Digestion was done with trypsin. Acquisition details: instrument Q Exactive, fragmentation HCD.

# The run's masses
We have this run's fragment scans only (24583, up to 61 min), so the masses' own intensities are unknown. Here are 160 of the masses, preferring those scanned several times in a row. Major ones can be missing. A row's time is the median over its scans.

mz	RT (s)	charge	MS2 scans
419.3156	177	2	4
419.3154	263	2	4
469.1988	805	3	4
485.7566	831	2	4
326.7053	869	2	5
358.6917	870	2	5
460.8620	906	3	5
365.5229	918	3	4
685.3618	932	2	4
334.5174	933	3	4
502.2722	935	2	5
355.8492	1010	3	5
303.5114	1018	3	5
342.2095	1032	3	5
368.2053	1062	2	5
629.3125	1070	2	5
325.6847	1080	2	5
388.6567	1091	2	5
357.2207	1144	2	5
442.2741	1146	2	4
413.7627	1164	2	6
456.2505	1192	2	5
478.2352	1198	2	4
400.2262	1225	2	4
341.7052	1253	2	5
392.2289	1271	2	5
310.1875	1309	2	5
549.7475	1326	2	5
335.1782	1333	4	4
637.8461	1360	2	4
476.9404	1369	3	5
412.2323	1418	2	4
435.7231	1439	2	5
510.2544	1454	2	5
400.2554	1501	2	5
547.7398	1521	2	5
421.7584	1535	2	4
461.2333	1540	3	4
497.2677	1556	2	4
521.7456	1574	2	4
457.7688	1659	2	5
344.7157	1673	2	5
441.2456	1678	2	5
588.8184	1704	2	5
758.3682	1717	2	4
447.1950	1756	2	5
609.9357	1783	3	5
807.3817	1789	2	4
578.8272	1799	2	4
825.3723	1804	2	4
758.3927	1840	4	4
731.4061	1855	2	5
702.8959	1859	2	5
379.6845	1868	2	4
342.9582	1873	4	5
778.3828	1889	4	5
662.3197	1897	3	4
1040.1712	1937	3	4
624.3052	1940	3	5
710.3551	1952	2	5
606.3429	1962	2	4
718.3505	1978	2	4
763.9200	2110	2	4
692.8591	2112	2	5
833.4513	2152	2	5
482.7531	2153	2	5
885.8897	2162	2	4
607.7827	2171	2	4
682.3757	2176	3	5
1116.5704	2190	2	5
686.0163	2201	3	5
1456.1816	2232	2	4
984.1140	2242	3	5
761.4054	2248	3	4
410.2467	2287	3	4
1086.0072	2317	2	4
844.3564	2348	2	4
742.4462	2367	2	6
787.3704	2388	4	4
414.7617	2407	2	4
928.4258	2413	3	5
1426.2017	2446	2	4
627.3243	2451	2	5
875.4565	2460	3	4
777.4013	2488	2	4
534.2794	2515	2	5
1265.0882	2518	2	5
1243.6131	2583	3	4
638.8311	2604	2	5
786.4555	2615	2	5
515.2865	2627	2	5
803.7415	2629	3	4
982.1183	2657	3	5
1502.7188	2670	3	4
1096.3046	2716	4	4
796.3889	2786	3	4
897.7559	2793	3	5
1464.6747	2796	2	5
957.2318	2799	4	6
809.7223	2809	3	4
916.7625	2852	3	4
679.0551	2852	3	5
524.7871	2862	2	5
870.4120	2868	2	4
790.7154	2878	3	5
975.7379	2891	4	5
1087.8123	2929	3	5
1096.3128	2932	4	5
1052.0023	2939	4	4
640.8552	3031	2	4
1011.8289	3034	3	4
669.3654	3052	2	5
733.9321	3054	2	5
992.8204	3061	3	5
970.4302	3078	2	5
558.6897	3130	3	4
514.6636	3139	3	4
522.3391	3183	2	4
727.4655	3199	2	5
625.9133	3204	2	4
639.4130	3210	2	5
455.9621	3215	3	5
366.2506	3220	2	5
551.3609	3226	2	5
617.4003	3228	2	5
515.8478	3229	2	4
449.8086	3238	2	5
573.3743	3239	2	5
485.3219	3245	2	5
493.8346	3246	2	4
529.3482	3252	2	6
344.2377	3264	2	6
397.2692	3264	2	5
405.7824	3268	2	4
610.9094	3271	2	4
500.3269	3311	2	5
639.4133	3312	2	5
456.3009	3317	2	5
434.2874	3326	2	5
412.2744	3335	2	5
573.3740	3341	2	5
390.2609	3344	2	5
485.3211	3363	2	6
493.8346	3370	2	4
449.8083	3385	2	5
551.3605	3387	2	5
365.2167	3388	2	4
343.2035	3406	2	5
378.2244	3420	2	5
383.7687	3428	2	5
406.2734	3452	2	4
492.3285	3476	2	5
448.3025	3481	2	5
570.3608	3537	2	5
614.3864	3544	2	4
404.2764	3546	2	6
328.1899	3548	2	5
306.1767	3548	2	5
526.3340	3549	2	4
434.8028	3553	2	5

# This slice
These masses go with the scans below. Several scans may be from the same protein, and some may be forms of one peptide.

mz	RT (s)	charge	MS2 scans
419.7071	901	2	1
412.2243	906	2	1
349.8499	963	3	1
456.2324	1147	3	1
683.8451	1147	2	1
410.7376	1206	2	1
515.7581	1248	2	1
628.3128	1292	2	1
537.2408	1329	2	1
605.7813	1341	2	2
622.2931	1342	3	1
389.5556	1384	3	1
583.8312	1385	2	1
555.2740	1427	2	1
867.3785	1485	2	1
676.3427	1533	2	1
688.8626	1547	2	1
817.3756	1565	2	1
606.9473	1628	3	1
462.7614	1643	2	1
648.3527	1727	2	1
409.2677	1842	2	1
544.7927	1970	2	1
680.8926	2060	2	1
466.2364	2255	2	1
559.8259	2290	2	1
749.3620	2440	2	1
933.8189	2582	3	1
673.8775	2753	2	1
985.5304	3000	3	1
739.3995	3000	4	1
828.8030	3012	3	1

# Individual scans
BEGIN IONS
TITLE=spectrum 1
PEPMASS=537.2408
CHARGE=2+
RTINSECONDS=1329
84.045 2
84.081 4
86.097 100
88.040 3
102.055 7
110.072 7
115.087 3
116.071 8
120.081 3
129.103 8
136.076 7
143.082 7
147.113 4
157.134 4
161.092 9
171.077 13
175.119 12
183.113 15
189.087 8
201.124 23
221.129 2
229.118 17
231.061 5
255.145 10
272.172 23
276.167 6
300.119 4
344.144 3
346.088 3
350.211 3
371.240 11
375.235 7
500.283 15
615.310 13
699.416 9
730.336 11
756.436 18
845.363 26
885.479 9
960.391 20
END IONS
Candidate: LDDDDEVPR [very high]
Ion assignments:
84.045,imm(E-H2O)
86.097,imm(L/I)
88.040,imm(D)
102.055,imm(E)
175.119,y1+
201.124,a2+
229.118,b2+
231.061,int. DD
255.145,y2-NH3+
272.172,y2+
344.144,b3+
346.088,int. DDD
371.240,y3+
500.283,y4+
615.310,y5+
730.336,y6+
845.363,y7+
960.391,y8+

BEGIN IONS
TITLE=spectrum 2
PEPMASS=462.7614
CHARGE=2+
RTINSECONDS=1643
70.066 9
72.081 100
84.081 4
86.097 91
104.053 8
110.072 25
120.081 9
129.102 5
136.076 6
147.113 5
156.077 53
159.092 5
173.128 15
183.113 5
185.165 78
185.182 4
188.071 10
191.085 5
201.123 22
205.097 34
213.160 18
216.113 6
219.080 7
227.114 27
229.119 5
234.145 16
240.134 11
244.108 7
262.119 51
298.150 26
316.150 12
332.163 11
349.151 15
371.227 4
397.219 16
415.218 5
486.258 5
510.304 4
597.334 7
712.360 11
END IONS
Candidate: VLDSLVAAH [very high]
Ion assignments:
72.081,imm(V)
86.097,imm(L/I)
110.072,imm(H)
156.077,y1+
173.128,int. SL-CO
183.113,int. SL-H2O
185.165,a2+
201.123,int. SL
213.160,b2+
227.114,y2+
229.119,int. LD
298.150,y3+
316.150,int. LDS
371.227,int. SLVA
397.219,y4+
415.218,b4+
510.304,y5+
597.334,y6+
712.360,y7+

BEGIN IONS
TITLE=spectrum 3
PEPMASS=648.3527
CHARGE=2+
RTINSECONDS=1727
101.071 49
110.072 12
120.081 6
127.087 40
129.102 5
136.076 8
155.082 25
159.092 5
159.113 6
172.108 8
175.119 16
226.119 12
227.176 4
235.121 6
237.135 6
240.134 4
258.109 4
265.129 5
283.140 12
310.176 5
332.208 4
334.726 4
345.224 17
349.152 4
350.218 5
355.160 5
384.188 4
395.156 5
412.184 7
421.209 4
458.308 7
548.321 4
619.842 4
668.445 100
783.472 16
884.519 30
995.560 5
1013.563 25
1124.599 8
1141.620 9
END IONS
Candidate: GPQETDPLIAVR [very high]
Ion assignments:
101.071,imm(Q)
127.087,a2+
155.082,b2+
175.119,y1+
226.119,int. PQ
227.176,int. LI
258.109,int. QE
265.129,b3-H2O+
283.140,b3+
334.726,y6++
345.224,y3+
355.160,int. PQE
384.188,a4+
395.156,b4-NH3+
412.184,b4+
458.308,y4+
619.842,y11++
668.445,y6+
783.472,y7+
884.519,y8+
995.560,y9-H2O+
1013.563,y9+
1124.599,y10-NH3+
1141.620,y10+

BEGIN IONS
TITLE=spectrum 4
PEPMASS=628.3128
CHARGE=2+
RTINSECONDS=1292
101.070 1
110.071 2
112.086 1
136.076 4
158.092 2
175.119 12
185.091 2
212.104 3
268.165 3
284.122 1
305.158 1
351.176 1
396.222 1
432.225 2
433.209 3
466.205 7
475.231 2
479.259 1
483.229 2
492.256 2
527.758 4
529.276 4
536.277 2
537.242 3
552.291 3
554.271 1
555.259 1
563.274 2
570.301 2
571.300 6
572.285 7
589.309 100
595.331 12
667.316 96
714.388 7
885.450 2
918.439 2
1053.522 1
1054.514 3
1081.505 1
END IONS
Candidate: [+42.0106]-AAPNRDPPGYR [very high]
Ion assignments:
112.086,imm(R-NH3)
136.076,imm(Y)
158.092,y1-NH3+
175.119,y1+
185.091,b2+
212.104,int. PN
475.231,y4-NH3+
483.229,int. PNRD
492.256,y4+
527.758,y9-NH3++
552.291,b5+
563.274,y10-NH3++
572.285,y5-NH3+
589.309,y5+
667.316,b6+
918.439,b9+
1053.522,y9-H2O+
1054.514,y9-NH3+
1081.505,b10+

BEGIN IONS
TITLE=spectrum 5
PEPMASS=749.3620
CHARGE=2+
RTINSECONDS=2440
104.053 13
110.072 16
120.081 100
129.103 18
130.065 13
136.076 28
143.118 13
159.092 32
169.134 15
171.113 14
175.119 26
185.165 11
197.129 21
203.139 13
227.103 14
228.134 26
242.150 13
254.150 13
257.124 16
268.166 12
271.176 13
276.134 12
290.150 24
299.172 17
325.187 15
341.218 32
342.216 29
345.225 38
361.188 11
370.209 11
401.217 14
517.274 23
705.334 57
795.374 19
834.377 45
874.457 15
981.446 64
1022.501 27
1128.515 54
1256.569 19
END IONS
Candidate: AGLGAFFEGMGDLGR [very high]
Ion assignments:
104.053,imm(M)
120.081,imm(F)
143.118,int. GL-CO
171.113,int. GL
175.119,y1+
228.134,int. GLG
242.150,b3+
271.176,a4+
276.134,int. GAF
299.172,b4+
342.216,a5+
345.225,y3+
370.209,b5+
517.274,b6+
705.334,y7+
834.377,y8+
981.446,b10+
1128.515,y10+
1256.569,y12+

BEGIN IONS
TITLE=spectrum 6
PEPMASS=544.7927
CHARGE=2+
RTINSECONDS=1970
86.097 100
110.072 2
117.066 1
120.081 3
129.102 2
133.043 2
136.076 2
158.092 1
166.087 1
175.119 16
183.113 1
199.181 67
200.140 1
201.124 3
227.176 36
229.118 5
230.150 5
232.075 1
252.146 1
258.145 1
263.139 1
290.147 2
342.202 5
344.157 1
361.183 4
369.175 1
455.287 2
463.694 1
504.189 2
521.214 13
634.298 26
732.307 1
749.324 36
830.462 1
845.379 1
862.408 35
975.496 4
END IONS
Candidate: LLIDLC[+57.0215]ADR [very high]
Ion assignments:
86.097,imm(L/I)
133.043,imm(C(cam))
158.092,y1-NH3+
175.119,y1+
199.181,a2+
201.124,int. ID-CO
227.176,b2+
229.118,int. ID
232.075,int. C[+57.0215]A
290.147,y2+
342.202,int. LID
344.157,y3-NH3+
361.183,y3+
455.287,b4+
504.189,y4-NH3+
521.214,y4+
634.298,y5+
749.324,y6+
845.379,y7-NH3+
862.408,y7+
975.496,y8+

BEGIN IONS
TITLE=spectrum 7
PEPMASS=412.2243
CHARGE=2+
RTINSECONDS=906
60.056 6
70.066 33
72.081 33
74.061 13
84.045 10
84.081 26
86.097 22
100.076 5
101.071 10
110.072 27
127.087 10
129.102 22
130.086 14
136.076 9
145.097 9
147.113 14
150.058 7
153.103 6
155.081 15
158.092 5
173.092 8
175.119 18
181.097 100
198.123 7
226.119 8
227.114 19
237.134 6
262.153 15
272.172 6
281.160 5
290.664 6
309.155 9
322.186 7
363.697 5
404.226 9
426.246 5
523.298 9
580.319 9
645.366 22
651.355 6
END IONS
Candidate: ATAGPGPPR [high]
Ion assignments:
70.066,imm(P)
74.061,imm(T)
145.097,a2+
155.081,b2-H2O+
158.092,y1-NH3+
173.092,b2+
175.119,y1+
226.119,b3-H2O+
262.153,y5++
272.172,y2+
290.664,y6++
309.155,int. GPGP
426.246,y4+
523.298,y5+
580.319,y6+
651.355,y7+

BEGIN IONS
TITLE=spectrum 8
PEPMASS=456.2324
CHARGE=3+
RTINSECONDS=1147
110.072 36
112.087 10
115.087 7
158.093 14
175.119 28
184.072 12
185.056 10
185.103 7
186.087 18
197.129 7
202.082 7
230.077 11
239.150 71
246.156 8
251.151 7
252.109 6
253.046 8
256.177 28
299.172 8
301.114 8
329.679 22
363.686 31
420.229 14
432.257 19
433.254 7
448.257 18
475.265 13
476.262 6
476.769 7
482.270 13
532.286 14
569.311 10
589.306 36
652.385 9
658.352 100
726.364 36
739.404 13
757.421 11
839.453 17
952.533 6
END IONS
Candidate: NDGQLLHNTQAR [very high]
Ion assignments:
110.072,imm(H)
112.087,imm(R-NH3)
158.093,y1-NH3+
175.119,y1+
186.087,int. GQ
202.082,a2+
230.077,b2+
246.156,y2+
251.151,int. LH
252.109,int. HN
299.172,int. GQL
301.114,int. DGQ
363.686,y6++
420.229,y7++
475.265,y4+
476.769,y8++
532.286,y9-NH3++
569.311,y10++
589.306,y5+
726.364,y6+
839.453,y7+
952.533,y8+

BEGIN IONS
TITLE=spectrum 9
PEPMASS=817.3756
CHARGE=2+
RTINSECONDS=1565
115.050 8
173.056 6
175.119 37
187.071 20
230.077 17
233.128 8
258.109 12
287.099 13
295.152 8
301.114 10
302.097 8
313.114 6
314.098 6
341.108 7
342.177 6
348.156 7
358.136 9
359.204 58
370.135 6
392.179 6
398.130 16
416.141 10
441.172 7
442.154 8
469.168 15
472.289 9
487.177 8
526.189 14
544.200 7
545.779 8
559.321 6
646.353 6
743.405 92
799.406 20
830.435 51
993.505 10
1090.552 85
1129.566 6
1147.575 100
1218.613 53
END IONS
Candidate: GGDGEAGPYSPSSLPSR [very high]
Ion assignments:
115.050,b2+
173.056,int. GD
175.119,y1+
187.071,int. GE
230.077,b3+
258.109,int. GEA
287.099,b4+
302.097,int. DGE
342.177,y3-NH3+
348.156,int. PYS
359.204,y3+
398.130,b5-H2O+
416.141,b5+
469.168,b6-H2O+
472.289,y4+
487.177,b6+
526.189,b7-H2O+
544.200,b7+
545.779,y10++
559.321,y5+
646.353,y6+
743.405,y7+
830.435,y8+
993.505,y9+
1090.552,y10+
1129.566,y11-H2O+
1147.575,y11+
1218.613,y12+

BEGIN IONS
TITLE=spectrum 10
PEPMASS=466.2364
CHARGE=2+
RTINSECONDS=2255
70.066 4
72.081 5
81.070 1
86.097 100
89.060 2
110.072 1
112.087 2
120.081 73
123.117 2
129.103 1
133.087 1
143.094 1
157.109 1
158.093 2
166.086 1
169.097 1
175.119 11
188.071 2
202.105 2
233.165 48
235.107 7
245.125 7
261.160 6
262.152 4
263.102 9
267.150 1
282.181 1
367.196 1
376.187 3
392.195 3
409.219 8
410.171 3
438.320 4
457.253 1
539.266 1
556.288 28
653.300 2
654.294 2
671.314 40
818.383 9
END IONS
Candidate: LFDFFSR [very high]
Ion assignments:
86.097,imm(L/I)
112.087,imm(R-NH3)
120.081,imm(F)
157.109,y1-H2O+
158.093,y1-NH3+
175.119,y1+
233.165,a2+
235.107,int. FS
245.125,y2-NH3+
261.160,b2+
262.152,y2+
263.102,int. FD
376.187,b3+
392.195,y3-NH3+
409.219,y3+
410.171,int. FDF
539.266,y4-NH3+
556.288,y4+
653.300,y5-H2O+
654.294,y5-NH3+
671.314,y5+
818.383,y6+

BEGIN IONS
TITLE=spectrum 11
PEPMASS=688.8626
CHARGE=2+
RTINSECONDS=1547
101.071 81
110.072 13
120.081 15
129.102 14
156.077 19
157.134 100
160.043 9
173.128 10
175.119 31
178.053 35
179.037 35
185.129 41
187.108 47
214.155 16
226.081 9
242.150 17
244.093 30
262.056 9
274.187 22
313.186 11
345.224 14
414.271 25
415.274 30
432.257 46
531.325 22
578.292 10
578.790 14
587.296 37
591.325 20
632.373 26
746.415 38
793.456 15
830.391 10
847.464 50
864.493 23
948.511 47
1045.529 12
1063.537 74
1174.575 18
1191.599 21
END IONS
Candidate: ALQDTTNTVSGLR picked at isotope +1 [very high]
Ion assignments:
101.071,imm(Q)
157.134,a2+
175.119,y1+
185.129,b2+
187.108,int. VS
214.155,int. LQ-CO
242.150,int. LQ
244.093,int. QD
313.186,b3+
345.224,y3+
432.257,y4+
531.325,y5+
587.296,y11-H2O++
632.373,y6+
746.415,y7+
847.464,y8+
948.511,y9+
1045.529,y10-H2O+
1063.537,y10+
1174.575,y11-NH3+
1191.599,y11+

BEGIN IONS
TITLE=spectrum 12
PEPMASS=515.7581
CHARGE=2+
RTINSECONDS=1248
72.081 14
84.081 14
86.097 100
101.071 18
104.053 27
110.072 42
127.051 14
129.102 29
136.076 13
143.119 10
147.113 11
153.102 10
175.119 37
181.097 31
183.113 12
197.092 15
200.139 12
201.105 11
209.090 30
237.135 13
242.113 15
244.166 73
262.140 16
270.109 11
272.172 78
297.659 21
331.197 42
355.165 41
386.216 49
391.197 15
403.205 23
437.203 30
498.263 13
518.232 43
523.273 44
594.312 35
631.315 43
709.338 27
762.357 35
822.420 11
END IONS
Candidate: [-17.0265]-QPLDAHNPR [very high]
Ion assignments:
86.097,imm(L/I)
101.071,imm(Q)
110.072,imm(H)
175.119,y1+
181.097,a2+
209.090,b2+
262.140,y4++
272.172,y2+
297.659,y5++
386.216,y3+
403.205,y7-NH3++
437.203,b4+
523.273,y4+
594.312,y5+
709.338,y6+
822.420,y7+

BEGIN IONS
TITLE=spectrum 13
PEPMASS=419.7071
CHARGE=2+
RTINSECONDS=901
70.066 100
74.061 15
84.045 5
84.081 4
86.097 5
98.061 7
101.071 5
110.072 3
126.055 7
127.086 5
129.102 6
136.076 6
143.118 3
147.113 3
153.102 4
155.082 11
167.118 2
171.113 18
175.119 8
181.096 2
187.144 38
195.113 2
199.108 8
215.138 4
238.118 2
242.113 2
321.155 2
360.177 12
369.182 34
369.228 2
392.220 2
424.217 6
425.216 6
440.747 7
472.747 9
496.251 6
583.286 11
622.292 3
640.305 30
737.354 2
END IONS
Candidate: TPGSASYR [high]
Ion assignments:
70.066,imm(P)
74.061,a1+
127.086,int. PG-CO
136.076,imm(Y)
155.082,int. PG
171.113,a2+
175.119,y1+
181.096,b2-H2O+
199.108,b2+
238.118,b3-H2O+
242.113,int. PGS
321.155,y2-NH3+
360.177,y7-H2O++
369.182,y7++
425.216,y3+
496.251,y4+
583.286,y5+
622.292,y6-H2O+
640.305,y6+
737.354,y7+

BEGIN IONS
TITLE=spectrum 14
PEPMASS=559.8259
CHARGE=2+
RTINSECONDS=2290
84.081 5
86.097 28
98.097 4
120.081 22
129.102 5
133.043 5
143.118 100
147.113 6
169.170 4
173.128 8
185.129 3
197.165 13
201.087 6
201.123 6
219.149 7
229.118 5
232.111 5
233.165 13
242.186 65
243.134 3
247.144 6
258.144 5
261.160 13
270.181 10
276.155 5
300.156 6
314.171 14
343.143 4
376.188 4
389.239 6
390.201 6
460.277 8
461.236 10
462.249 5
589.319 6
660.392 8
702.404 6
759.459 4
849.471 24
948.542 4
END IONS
Candidate: [+57.0215]-LVFLEALEK [high]
Ion assignments:
84.081,imm(K-NH3)
86.097,imm(L/I)
120.081,imm(F)
129.102,y1-H2O+
143.118,a1+
147.113,y1+
185.129,int. AL
201.087,int. EA
219.149,int. VF-CO
233.165,int. FL-CO
242.186,a2+
243.134,int. LE
247.144,int. VF
258.144,y2-H2O+
261.160,int. FL
270.181,b2+
276.155,y2+
314.171,int. LEA
389.239,y3+
390.201,int. FLE
460.277,y4+
461.236,int. FLEA
589.319,y5+
702.404,y6+
849.471,y7+
948.542,y8+

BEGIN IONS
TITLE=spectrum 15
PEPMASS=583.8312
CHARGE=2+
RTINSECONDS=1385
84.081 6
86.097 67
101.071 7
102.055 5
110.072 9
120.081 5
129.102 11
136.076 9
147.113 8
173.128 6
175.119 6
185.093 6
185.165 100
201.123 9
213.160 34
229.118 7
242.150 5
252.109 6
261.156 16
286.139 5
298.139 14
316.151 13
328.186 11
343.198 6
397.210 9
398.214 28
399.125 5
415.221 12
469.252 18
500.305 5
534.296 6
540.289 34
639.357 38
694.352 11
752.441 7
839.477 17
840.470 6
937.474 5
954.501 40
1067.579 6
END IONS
Relative to scan 2, this peptide measures about 242.14 Da heavier. The peaks in common include that scan's b2+ and b4+. Moved by the same mass: that scan's y1+ to 398.214 (y3+ here), y2+ to 469.252 (y4+ here), y3+ to 540.289 (y5+ here), y4+ to 639.357 (y6+ here), y5+ to 752.441 (y7+ here).
Candidate: VLDSLVAAHNK [very high]
Ion assignments:
84.081,imm(K-NH3)
86.097,imm(L/I)
110.072,imm(H)
129.102,y1-H2O+
147.113,y1+
173.128,int. SL-CO
185.165,a2+
201.123,int. SL
213.160,b2+
229.118,int. LD
242.150,int. VAA
252.109,int. HN
261.156,y2+
298.139,int. LDS-H2O
316.151,int. LDS
328.186,b3+
397.210,b4-H2O+
398.214,y3+
415.221,b4+
469.252,y4+
534.296,y10++
540.289,y5+
639.357,y6+
752.441,y7+
839.477,y8+
937.474,y9-NH3+
954.501,y9+
1067.579,y10+

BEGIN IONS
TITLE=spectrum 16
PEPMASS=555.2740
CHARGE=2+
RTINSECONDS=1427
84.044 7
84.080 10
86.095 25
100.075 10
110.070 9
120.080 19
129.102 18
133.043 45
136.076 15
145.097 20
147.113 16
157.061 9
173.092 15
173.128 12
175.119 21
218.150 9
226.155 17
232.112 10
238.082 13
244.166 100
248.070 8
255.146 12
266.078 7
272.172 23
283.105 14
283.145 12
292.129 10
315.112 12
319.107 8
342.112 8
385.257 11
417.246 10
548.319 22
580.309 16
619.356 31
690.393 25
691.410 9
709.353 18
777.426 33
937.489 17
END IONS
Candidate: ATC[+57.0215]SAAYLPR [very high]
Ion assignments:
86.095,imm(L/I)
133.043,imm(C(cam))
136.076,imm(Y)
145.097,a2+
173.092,b2+
175.119,y1+
255.146,y2-NH3+
272.172,y2+
315.112,b3-H2O+
319.107,int. C[+57.0215]SA
385.257,y3+
548.319,y4+
619.356,y5+
690.393,y6+
777.426,y7+

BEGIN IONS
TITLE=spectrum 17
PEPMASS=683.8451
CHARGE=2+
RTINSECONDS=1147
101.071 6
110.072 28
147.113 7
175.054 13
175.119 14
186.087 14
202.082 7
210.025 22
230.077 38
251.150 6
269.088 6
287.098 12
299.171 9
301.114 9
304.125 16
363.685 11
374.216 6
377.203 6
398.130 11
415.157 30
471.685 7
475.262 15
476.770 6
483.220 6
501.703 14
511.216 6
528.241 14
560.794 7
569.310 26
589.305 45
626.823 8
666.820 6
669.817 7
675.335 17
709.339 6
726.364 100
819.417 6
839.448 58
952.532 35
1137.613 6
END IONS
Same neutral mass as scan 8, in a different charge state and at about the same time. Recurring here: that scan's y4+, y5+, y6+, y6++, y7+, y8+, y8++ and y10++.
Candidate: NDGQLLHNTQAR [very high]
Ion assignments:
101.071,imm(Q)
110.072,imm(H)
175.119,y1+
186.087,int. GQ
202.082,a2+
230.077,b2+
251.150,int. LH
269.088,b3-H2O+
287.098,b3+
299.171,int. GQL
301.114,int. DGQ
363.685,y6++
374.216,y3+
398.130,b4-NH3+
415.157,b4+
475.262,y4+
476.770,y8++
511.216,b5-NH3+
528.241,b5+
560.794,y10-NH3++
569.310,y10++
589.305,y5+
626.823,y11++
675.335,precursor-NH3++
709.339,y6-NH3+
726.364,y6+
839.448,y7+
952.532,y8+
1137.613,y10+

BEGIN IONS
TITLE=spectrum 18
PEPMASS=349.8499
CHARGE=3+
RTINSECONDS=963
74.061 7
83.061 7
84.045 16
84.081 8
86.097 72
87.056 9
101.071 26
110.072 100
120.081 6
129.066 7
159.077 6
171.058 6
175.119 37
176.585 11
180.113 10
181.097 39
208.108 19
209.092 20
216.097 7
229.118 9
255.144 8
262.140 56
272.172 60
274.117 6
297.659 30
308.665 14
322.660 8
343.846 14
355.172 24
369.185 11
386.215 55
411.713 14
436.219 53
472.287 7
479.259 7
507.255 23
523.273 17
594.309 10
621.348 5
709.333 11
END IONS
Against scan 12, this peptide measures about 17.03 Da heavier. Recurring here: scan 12's y1+, y2+, y3+, y4+, y4++, y5+, y5++ and y6+.
Candidate: QPLDAHNPR [very high]
Ion assignments:
84.045,imm(Q-NH3)
86.097,imm(L/I)
87.056,imm(N)
101.071,a1+
110.072,imm(H)
175.119,y1+
208.108,b2-H2O+
209.092,b2-NH3+
229.118,int. LD
255.144,y2-NH3+
262.140,y4++
272.172,y2+
297.659,y5++
322.660,b6-H2O++
343.846,precursor-H2O+++
355.172,y6++
369.185,y3-NH3+
386.215,y3+
411.713,y7++
436.219,b4-H2O+
507.255,b5-H2O+
523.273,y4+
594.309,y5+
709.333,y6+

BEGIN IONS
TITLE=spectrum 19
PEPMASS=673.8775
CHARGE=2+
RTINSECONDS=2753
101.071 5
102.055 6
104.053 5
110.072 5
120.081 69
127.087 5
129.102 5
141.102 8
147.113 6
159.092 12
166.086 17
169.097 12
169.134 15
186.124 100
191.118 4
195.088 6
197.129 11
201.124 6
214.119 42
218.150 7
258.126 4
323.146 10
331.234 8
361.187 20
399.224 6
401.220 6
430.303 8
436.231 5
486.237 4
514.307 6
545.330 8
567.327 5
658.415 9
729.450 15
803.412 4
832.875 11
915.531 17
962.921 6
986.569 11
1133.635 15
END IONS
Candidate: NVFAWALDVLAK [very high]
Ion assignments:
120.081,imm(F)
129.102,y1-H2O+
147.113,y1+
159.092,imm(W)
186.124,a2+
201.124,y2-NH3+
214.119,b2+
218.150,y2+
258.126,int. AW
331.234,y3+
361.187,b3+
399.224,int. ALDV
430.303,y4+
486.237,int. WALD
545.330,y5+
567.327,y10++
658.415,y6+
729.450,y7+
915.531,y8+
986.569,y9+
1133.635,y10+

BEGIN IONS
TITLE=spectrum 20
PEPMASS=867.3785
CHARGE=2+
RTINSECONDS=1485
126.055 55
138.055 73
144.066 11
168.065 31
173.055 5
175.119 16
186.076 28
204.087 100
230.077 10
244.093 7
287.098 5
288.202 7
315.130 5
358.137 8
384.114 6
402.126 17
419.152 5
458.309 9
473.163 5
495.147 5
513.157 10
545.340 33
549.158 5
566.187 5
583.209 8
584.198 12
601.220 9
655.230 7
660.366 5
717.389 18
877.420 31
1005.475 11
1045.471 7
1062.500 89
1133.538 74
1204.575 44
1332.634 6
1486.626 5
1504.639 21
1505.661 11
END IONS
Candidate: GDNDQAAGQC[+57.0215]GDSGLLR [very high]
Ion assignments:
173.055,b2+
175.119,y1+
230.077,int. DN
244.093,int. DQ
287.098,b3+
288.202,y2+
315.130,int. DQA
358.137,int. NDQ
384.114,b4-H2O+
402.126,b4+
458.309,y4+
473.163,int. DNDQ
513.157,b5-NH3+
545.340,y5+
583.209,b6-H2O+
584.198,b6-NH3+
601.220,b6+
655.230,b7-NH3+
660.366,y6+
717.389,y7+
877.420,y8+
1005.475,y9+
1045.471,y10-NH3+
1062.500,y10+
1133.538,y11+
1204.575,y12+
1332.634,y13+

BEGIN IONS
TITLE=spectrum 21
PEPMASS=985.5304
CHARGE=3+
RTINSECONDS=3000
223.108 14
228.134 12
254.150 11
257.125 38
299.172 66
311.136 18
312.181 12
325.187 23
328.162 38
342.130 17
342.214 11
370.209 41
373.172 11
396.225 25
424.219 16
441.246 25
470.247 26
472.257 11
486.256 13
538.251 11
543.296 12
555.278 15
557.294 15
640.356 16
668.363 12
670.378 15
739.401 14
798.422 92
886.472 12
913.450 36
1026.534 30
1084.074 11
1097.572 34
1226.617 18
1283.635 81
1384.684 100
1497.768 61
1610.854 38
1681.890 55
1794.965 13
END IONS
Candidate: ALNAAFSLATEAIALLTGEALDGTGISAHR [high]
Ion assignments:
228.134,int. LN
257.125,int. NAA
299.172,b3+
312.181,y2+
342.214,a4+
370.209,b4+
373.172,int. ATEA
424.219,b5-NH3+
441.246,b5+
470.247,y4+
640.356,y6+
798.422,y8+
913.450,y9+
1026.534,y10+
1084.074,y22++
1097.572,y11+
1226.617,y12+
1283.635,y13+
1384.684,y14+
1497.768,y15+
1610.854,y16+
1681.890,y17+
1794.965,y18+

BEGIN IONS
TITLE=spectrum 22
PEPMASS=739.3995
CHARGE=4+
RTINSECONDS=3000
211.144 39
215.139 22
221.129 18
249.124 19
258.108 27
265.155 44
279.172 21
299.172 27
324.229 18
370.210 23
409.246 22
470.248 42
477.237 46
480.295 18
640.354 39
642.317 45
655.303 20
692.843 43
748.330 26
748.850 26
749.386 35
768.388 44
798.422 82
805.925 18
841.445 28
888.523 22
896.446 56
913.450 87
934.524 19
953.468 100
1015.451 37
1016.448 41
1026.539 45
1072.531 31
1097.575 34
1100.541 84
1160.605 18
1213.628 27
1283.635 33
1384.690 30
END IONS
Same neutral mass as scan 21, in a different charge state and at about the same time. The peaks in common include that scan's y4+, y6+, y8+, y9+, y10+, y11+, y13+ and y14+.
Candidate: ALNAAFSLATEAIALLTGEALDGTGISAHR [high]
Ion assignments:
215.139,int. LT
258.108,int. GEA
299.172,b3+
370.210,b4+
470.248,y4+
640.354,y6+
642.317,y13++
692.843,y14++
749.386,y15++
798.422,y8+
805.925,y16++
841.445,y17++
913.450,y9+
1026.539,y10+
1072.531,b11-NH3+
1097.575,y11+
1160.605,b12+
1283.635,y13+
1384.690,y14+

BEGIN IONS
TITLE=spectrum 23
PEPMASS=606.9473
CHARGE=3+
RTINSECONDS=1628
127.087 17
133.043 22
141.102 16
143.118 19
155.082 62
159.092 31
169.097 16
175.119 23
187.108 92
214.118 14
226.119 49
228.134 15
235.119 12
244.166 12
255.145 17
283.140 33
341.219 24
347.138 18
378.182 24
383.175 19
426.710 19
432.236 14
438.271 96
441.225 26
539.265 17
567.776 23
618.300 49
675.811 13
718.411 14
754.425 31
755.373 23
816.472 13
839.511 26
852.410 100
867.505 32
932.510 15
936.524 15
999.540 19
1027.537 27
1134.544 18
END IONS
Candidate: PGAGWTDGPGAPHGEAWR [very high]
Ion assignments:
127.087,a2+
141.102,int. AP-CO
155.082,b2+
159.092,imm(W)
169.097,int. AP
175.119,y1+
226.119,b3+
235.119,int. PH
255.145,a4+
283.140,b4+
378.182,y6++
426.710,y7++
432.236,y3+
539.265,y10++
567.776,y11++
618.300,y5+
675.811,y13++
852.410,y7+
1134.544,y11+

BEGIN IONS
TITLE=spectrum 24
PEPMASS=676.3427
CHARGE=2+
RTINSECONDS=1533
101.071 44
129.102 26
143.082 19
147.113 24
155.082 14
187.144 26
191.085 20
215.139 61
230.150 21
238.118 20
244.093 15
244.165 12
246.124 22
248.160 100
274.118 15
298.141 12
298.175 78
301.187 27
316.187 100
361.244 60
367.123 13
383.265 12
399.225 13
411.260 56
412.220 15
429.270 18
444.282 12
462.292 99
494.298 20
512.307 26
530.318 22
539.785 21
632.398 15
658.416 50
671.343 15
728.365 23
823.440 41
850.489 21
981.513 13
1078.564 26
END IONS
Candidate: SWPSAPEVSHVR [low]
Ion assignments:
246.124,a2+
274.118,b2+
412.220,y7++
539.785,y10++
823.440,y7+
981.513,y9+
1078.564,y10+

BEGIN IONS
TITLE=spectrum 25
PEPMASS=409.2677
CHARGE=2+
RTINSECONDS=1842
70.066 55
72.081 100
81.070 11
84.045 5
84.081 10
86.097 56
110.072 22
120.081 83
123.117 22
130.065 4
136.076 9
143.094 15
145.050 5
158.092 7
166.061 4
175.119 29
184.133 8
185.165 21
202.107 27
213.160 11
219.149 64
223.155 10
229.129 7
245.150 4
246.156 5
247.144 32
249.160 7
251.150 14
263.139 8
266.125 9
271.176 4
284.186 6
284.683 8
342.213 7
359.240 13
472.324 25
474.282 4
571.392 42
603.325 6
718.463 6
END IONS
Candidate: VFVILAR [very high]
Ion assignments:
72.081,imm(V)
86.097,imm(L/I)
120.081,imm(F)
158.092,y1-NH3+
175.119,y1+
185.165,int. VI-CO
213.160,int. VI
219.149,a2+
246.156,y2+
247.144,b2+
342.213,y3-NH3+
359.240,y3+
472.324,y4+
571.392,y5+
718.463,y6+

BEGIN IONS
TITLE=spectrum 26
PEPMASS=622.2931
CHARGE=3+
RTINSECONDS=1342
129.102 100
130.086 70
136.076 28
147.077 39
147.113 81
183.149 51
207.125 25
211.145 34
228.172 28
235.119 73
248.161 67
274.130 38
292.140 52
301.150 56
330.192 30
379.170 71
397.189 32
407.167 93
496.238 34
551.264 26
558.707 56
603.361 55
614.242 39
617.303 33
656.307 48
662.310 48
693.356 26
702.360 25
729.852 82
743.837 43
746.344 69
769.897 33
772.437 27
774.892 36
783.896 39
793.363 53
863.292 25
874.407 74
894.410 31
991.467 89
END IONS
Candidate: DGPHPIEQPTHNYMTK [very high]
Ion assignments:
129.102,y1-H2O+
130.086,y1-NH3+
136.076,imm(Y)
147.113,y1+
183.149,int. PI-CO
207.125,int. PH-CO
211.145,int. PI
235.119,int. PH
248.161,y2+
292.140,int. GPH
379.170,a4+
397.189,y6++
407.167,b4+
496.238,y8++
551.264,y9-H2O++
617.303,b6+
656.307,y5+
662.310,b12++
702.360,int. PHPIEQ
729.852,y12++
743.837,b13++
746.344,b7+
793.363,y6+
874.407,b8+
894.410,y7+
991.467,y8+

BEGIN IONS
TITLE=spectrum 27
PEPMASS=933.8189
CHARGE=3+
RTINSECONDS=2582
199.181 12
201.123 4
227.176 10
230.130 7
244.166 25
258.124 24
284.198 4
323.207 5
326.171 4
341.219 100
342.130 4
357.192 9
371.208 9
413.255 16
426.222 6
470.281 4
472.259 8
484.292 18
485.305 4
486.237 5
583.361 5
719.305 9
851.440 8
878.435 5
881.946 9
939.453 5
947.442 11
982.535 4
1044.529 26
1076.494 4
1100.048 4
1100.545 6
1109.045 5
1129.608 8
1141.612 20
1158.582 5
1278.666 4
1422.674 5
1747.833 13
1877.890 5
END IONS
Candidate: LLWAVEPLDGC[+57.0215]GPLHPSWVSLMPPK [very high]
Ion assignments:
199.181,a2+
201.123,int. SL
227.176,b2+
230.130,int. WA-CO
244.166,y2+
258.124,int. WA
323.207,y3-H2O+
326.171,int. VEP
341.219,y3+
357.192,int. WAV
371.208,int. LWA
413.255,b3+
472.259,y4+
484.292,b4+
486.237,int. WAVE
583.361,b5+
881.946,y16++
939.453,y17++
1044.529,y19++
1100.048,y20-H2O++
1100.545,y20-H2O++ 13C
1109.045,y20++
1141.612,y10+
1158.582,y21++
1278.666,y11+
1877.890,y17+

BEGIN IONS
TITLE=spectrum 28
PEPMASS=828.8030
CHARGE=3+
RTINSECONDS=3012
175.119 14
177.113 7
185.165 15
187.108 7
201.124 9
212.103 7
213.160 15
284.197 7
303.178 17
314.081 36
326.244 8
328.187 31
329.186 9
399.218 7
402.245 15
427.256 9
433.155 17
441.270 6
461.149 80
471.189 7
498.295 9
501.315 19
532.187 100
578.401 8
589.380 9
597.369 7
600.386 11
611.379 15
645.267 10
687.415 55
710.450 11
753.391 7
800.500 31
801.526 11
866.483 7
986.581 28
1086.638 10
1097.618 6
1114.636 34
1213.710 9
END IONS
Candidate: VLDVLAVMAEQTVQWLSVVVGAR picked at isotope +1 [high]
Ion assignments:
175.119,y1+
185.165,a2+
187.108,int. SV
201.124,int. TV
213.160,b2+
284.197,int. VLA
303.178,y3+
328.187,b3+
402.245,y4+
427.256,b4+
441.270,int. LDVL
501.315,y5+
600.386,y6+
611.379,b6+
687.415,y7+
710.450,b7+
800.500,y8+
986.581,y9+
1097.618,y10-NH3+
1114.636,y10+
1213.710,y11+

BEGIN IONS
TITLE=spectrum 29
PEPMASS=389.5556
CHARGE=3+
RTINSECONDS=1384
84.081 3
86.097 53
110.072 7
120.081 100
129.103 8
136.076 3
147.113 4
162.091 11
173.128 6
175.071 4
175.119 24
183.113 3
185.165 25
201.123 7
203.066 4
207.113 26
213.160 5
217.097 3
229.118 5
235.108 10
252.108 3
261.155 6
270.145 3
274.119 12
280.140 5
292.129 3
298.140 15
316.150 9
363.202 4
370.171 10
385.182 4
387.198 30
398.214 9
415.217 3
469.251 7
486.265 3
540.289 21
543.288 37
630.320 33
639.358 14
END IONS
The same neutral mass as scan 15, at another charge and at about the same time. The peaks in common include that scan's b2+, b4+, y1+, y2+, y3+, y4+, y5+ and y6+.
Candidate: VLDSLVAAHNK [very high]
Ion assignments:
84.081,imm(K-NH3)
86.097,imm(L/I)
110.072,imm(H)
129.103,y1-H2O+
147.113,y1+
185.165,a2+
213.160,b2+
261.155,y2+
280.140,int. AAH
298.140,int. LDS-H2O
316.150,int. LDS
398.214,y3+
415.217,b4+
469.251,y4+
540.289,y5+
639.358,y6+

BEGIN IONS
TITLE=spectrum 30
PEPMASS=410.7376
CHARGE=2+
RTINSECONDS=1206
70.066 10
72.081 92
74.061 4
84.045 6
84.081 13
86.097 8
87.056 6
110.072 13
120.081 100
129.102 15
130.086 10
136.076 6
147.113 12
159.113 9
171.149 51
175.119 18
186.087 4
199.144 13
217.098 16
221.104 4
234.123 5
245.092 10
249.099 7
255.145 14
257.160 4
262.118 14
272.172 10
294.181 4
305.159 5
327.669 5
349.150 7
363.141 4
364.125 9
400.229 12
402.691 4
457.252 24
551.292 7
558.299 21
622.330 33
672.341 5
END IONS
Candidate: VVANYVR [moderate]
Ion assignments:
72.081,imm(V)
87.056,imm(N)
136.076,imm(Y)
171.149,a2+
175.119,y1+
199.144,b2+
257.160,y2-NH3+
349.150,int. ANY
551.292,y4+
622.330,y5+

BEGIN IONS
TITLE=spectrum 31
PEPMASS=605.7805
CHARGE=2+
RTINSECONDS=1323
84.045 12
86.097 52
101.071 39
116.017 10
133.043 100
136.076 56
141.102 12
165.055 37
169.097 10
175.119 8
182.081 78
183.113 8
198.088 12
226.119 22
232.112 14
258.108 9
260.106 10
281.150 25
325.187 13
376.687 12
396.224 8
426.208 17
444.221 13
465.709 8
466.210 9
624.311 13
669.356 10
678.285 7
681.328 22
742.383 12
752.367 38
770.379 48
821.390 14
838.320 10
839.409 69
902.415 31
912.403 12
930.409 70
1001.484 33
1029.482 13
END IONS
Candidate: ESARPTGAC[+57.0215]VY [high]
Ion assignments:
84.045,imm(E-H2O)
133.043,imm(C(cam))
136.076,imm(Y)
182.081,y1+
232.112,int. C[+57.0215]V-CO
260.106,int. C[+57.0215]V
281.150,y2+
376.687,b8-H2O++
426.208,b4-H2O+
444.221,b4+
465.709,b9++
466.210,b9++ 13C
624.311,b6-H2O+
681.328,b7-H2O+
742.383,a8+
752.367,b8-H2O+
770.379,b8+
902.415,a9+
912.403,b9-H2O+
930.409,b9+
1001.484,a10+
1029.482,b10+

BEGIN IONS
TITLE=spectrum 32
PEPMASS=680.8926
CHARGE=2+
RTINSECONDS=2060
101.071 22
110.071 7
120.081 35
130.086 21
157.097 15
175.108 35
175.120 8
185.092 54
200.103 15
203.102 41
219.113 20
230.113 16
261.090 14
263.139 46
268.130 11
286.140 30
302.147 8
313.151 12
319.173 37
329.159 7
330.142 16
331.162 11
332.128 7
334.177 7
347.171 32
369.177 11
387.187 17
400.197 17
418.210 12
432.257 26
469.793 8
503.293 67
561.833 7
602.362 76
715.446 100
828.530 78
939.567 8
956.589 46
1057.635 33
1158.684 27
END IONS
Candidate: TTTTQLLVALGSR [very high]
Ion assignments:
101.071,imm(Q)
175.108,a2+
175.120,y1+
185.092,b2-H2O+
203.102,b2+
230.113,int. TQ
286.140,b3-H2O+
302.147,y3-NH3+
313.151,int. TTQ-H2O
319.173,y3+
331.162,int. TTQ
387.187,b4-H2O+
432.257,y4+
469.793,y9-H2O++
503.293,y5+
602.362,y6+
715.446,y7+
828.530,y8+
939.567,y9-NH3+
956.589,y9+
1057.635,y10+
1158.684,y11+

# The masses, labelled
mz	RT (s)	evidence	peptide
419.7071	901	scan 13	TPGSASYR
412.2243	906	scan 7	ATAGPGPPR
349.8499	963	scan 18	QPLDAHNPR
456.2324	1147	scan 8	NDGQLLHNTQAR
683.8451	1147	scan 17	NDGQLLHNTQAR
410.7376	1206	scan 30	VVANYVR (uncertain)
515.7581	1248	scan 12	[-17.0265]-QPLDAHNPR
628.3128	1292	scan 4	[+42.0106]-AAPNRDPPGYR
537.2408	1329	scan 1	LDDDDEVPR
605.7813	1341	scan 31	ESARPTGAC[+57.0215]VY
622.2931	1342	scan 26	DGPHPIEQPTHNYMTK
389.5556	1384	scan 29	VLDSLVAAHNK
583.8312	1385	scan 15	VLDSLVAAHNK
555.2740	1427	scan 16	ATC[+57.0215]SAAYLPR
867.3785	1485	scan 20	GDNDQAAGQC[+57.0215]GDSGLLR
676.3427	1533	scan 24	SWPSAPEVSHVR (uncertain)
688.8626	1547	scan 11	ALQDTTNTVSGLR picked at isotope +1
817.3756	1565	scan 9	GGDGEAGPYSPSSLPSR
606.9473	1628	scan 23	PGAGWTDGPGAPHGEAWR
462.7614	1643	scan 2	VLDSLVAAH
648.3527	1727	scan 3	GPQETDPLIAVR
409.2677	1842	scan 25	VFVILAR
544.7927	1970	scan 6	LLIDLC[+57.0215]ADR
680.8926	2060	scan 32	TTTTQLLVALGSR
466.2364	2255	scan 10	LFDFFSR
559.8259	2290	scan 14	[+57.0215]-LVFLEALEK
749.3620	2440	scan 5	AGLGAFFEGMGDLGR
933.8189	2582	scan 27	LLWAVEPLDGC[+57.0215]GPLHPSWVSLMPPK
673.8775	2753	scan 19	NVFAWALDVLAK
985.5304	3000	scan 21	ALNAAFSLATEAIALLTGEALDGTGISAHR
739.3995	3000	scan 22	ALNAAFSLATEAIALLTGEALDGTGISAHR
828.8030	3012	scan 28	VLDVLAVMAEQTVQWLSVVVGAR picked at isotope +1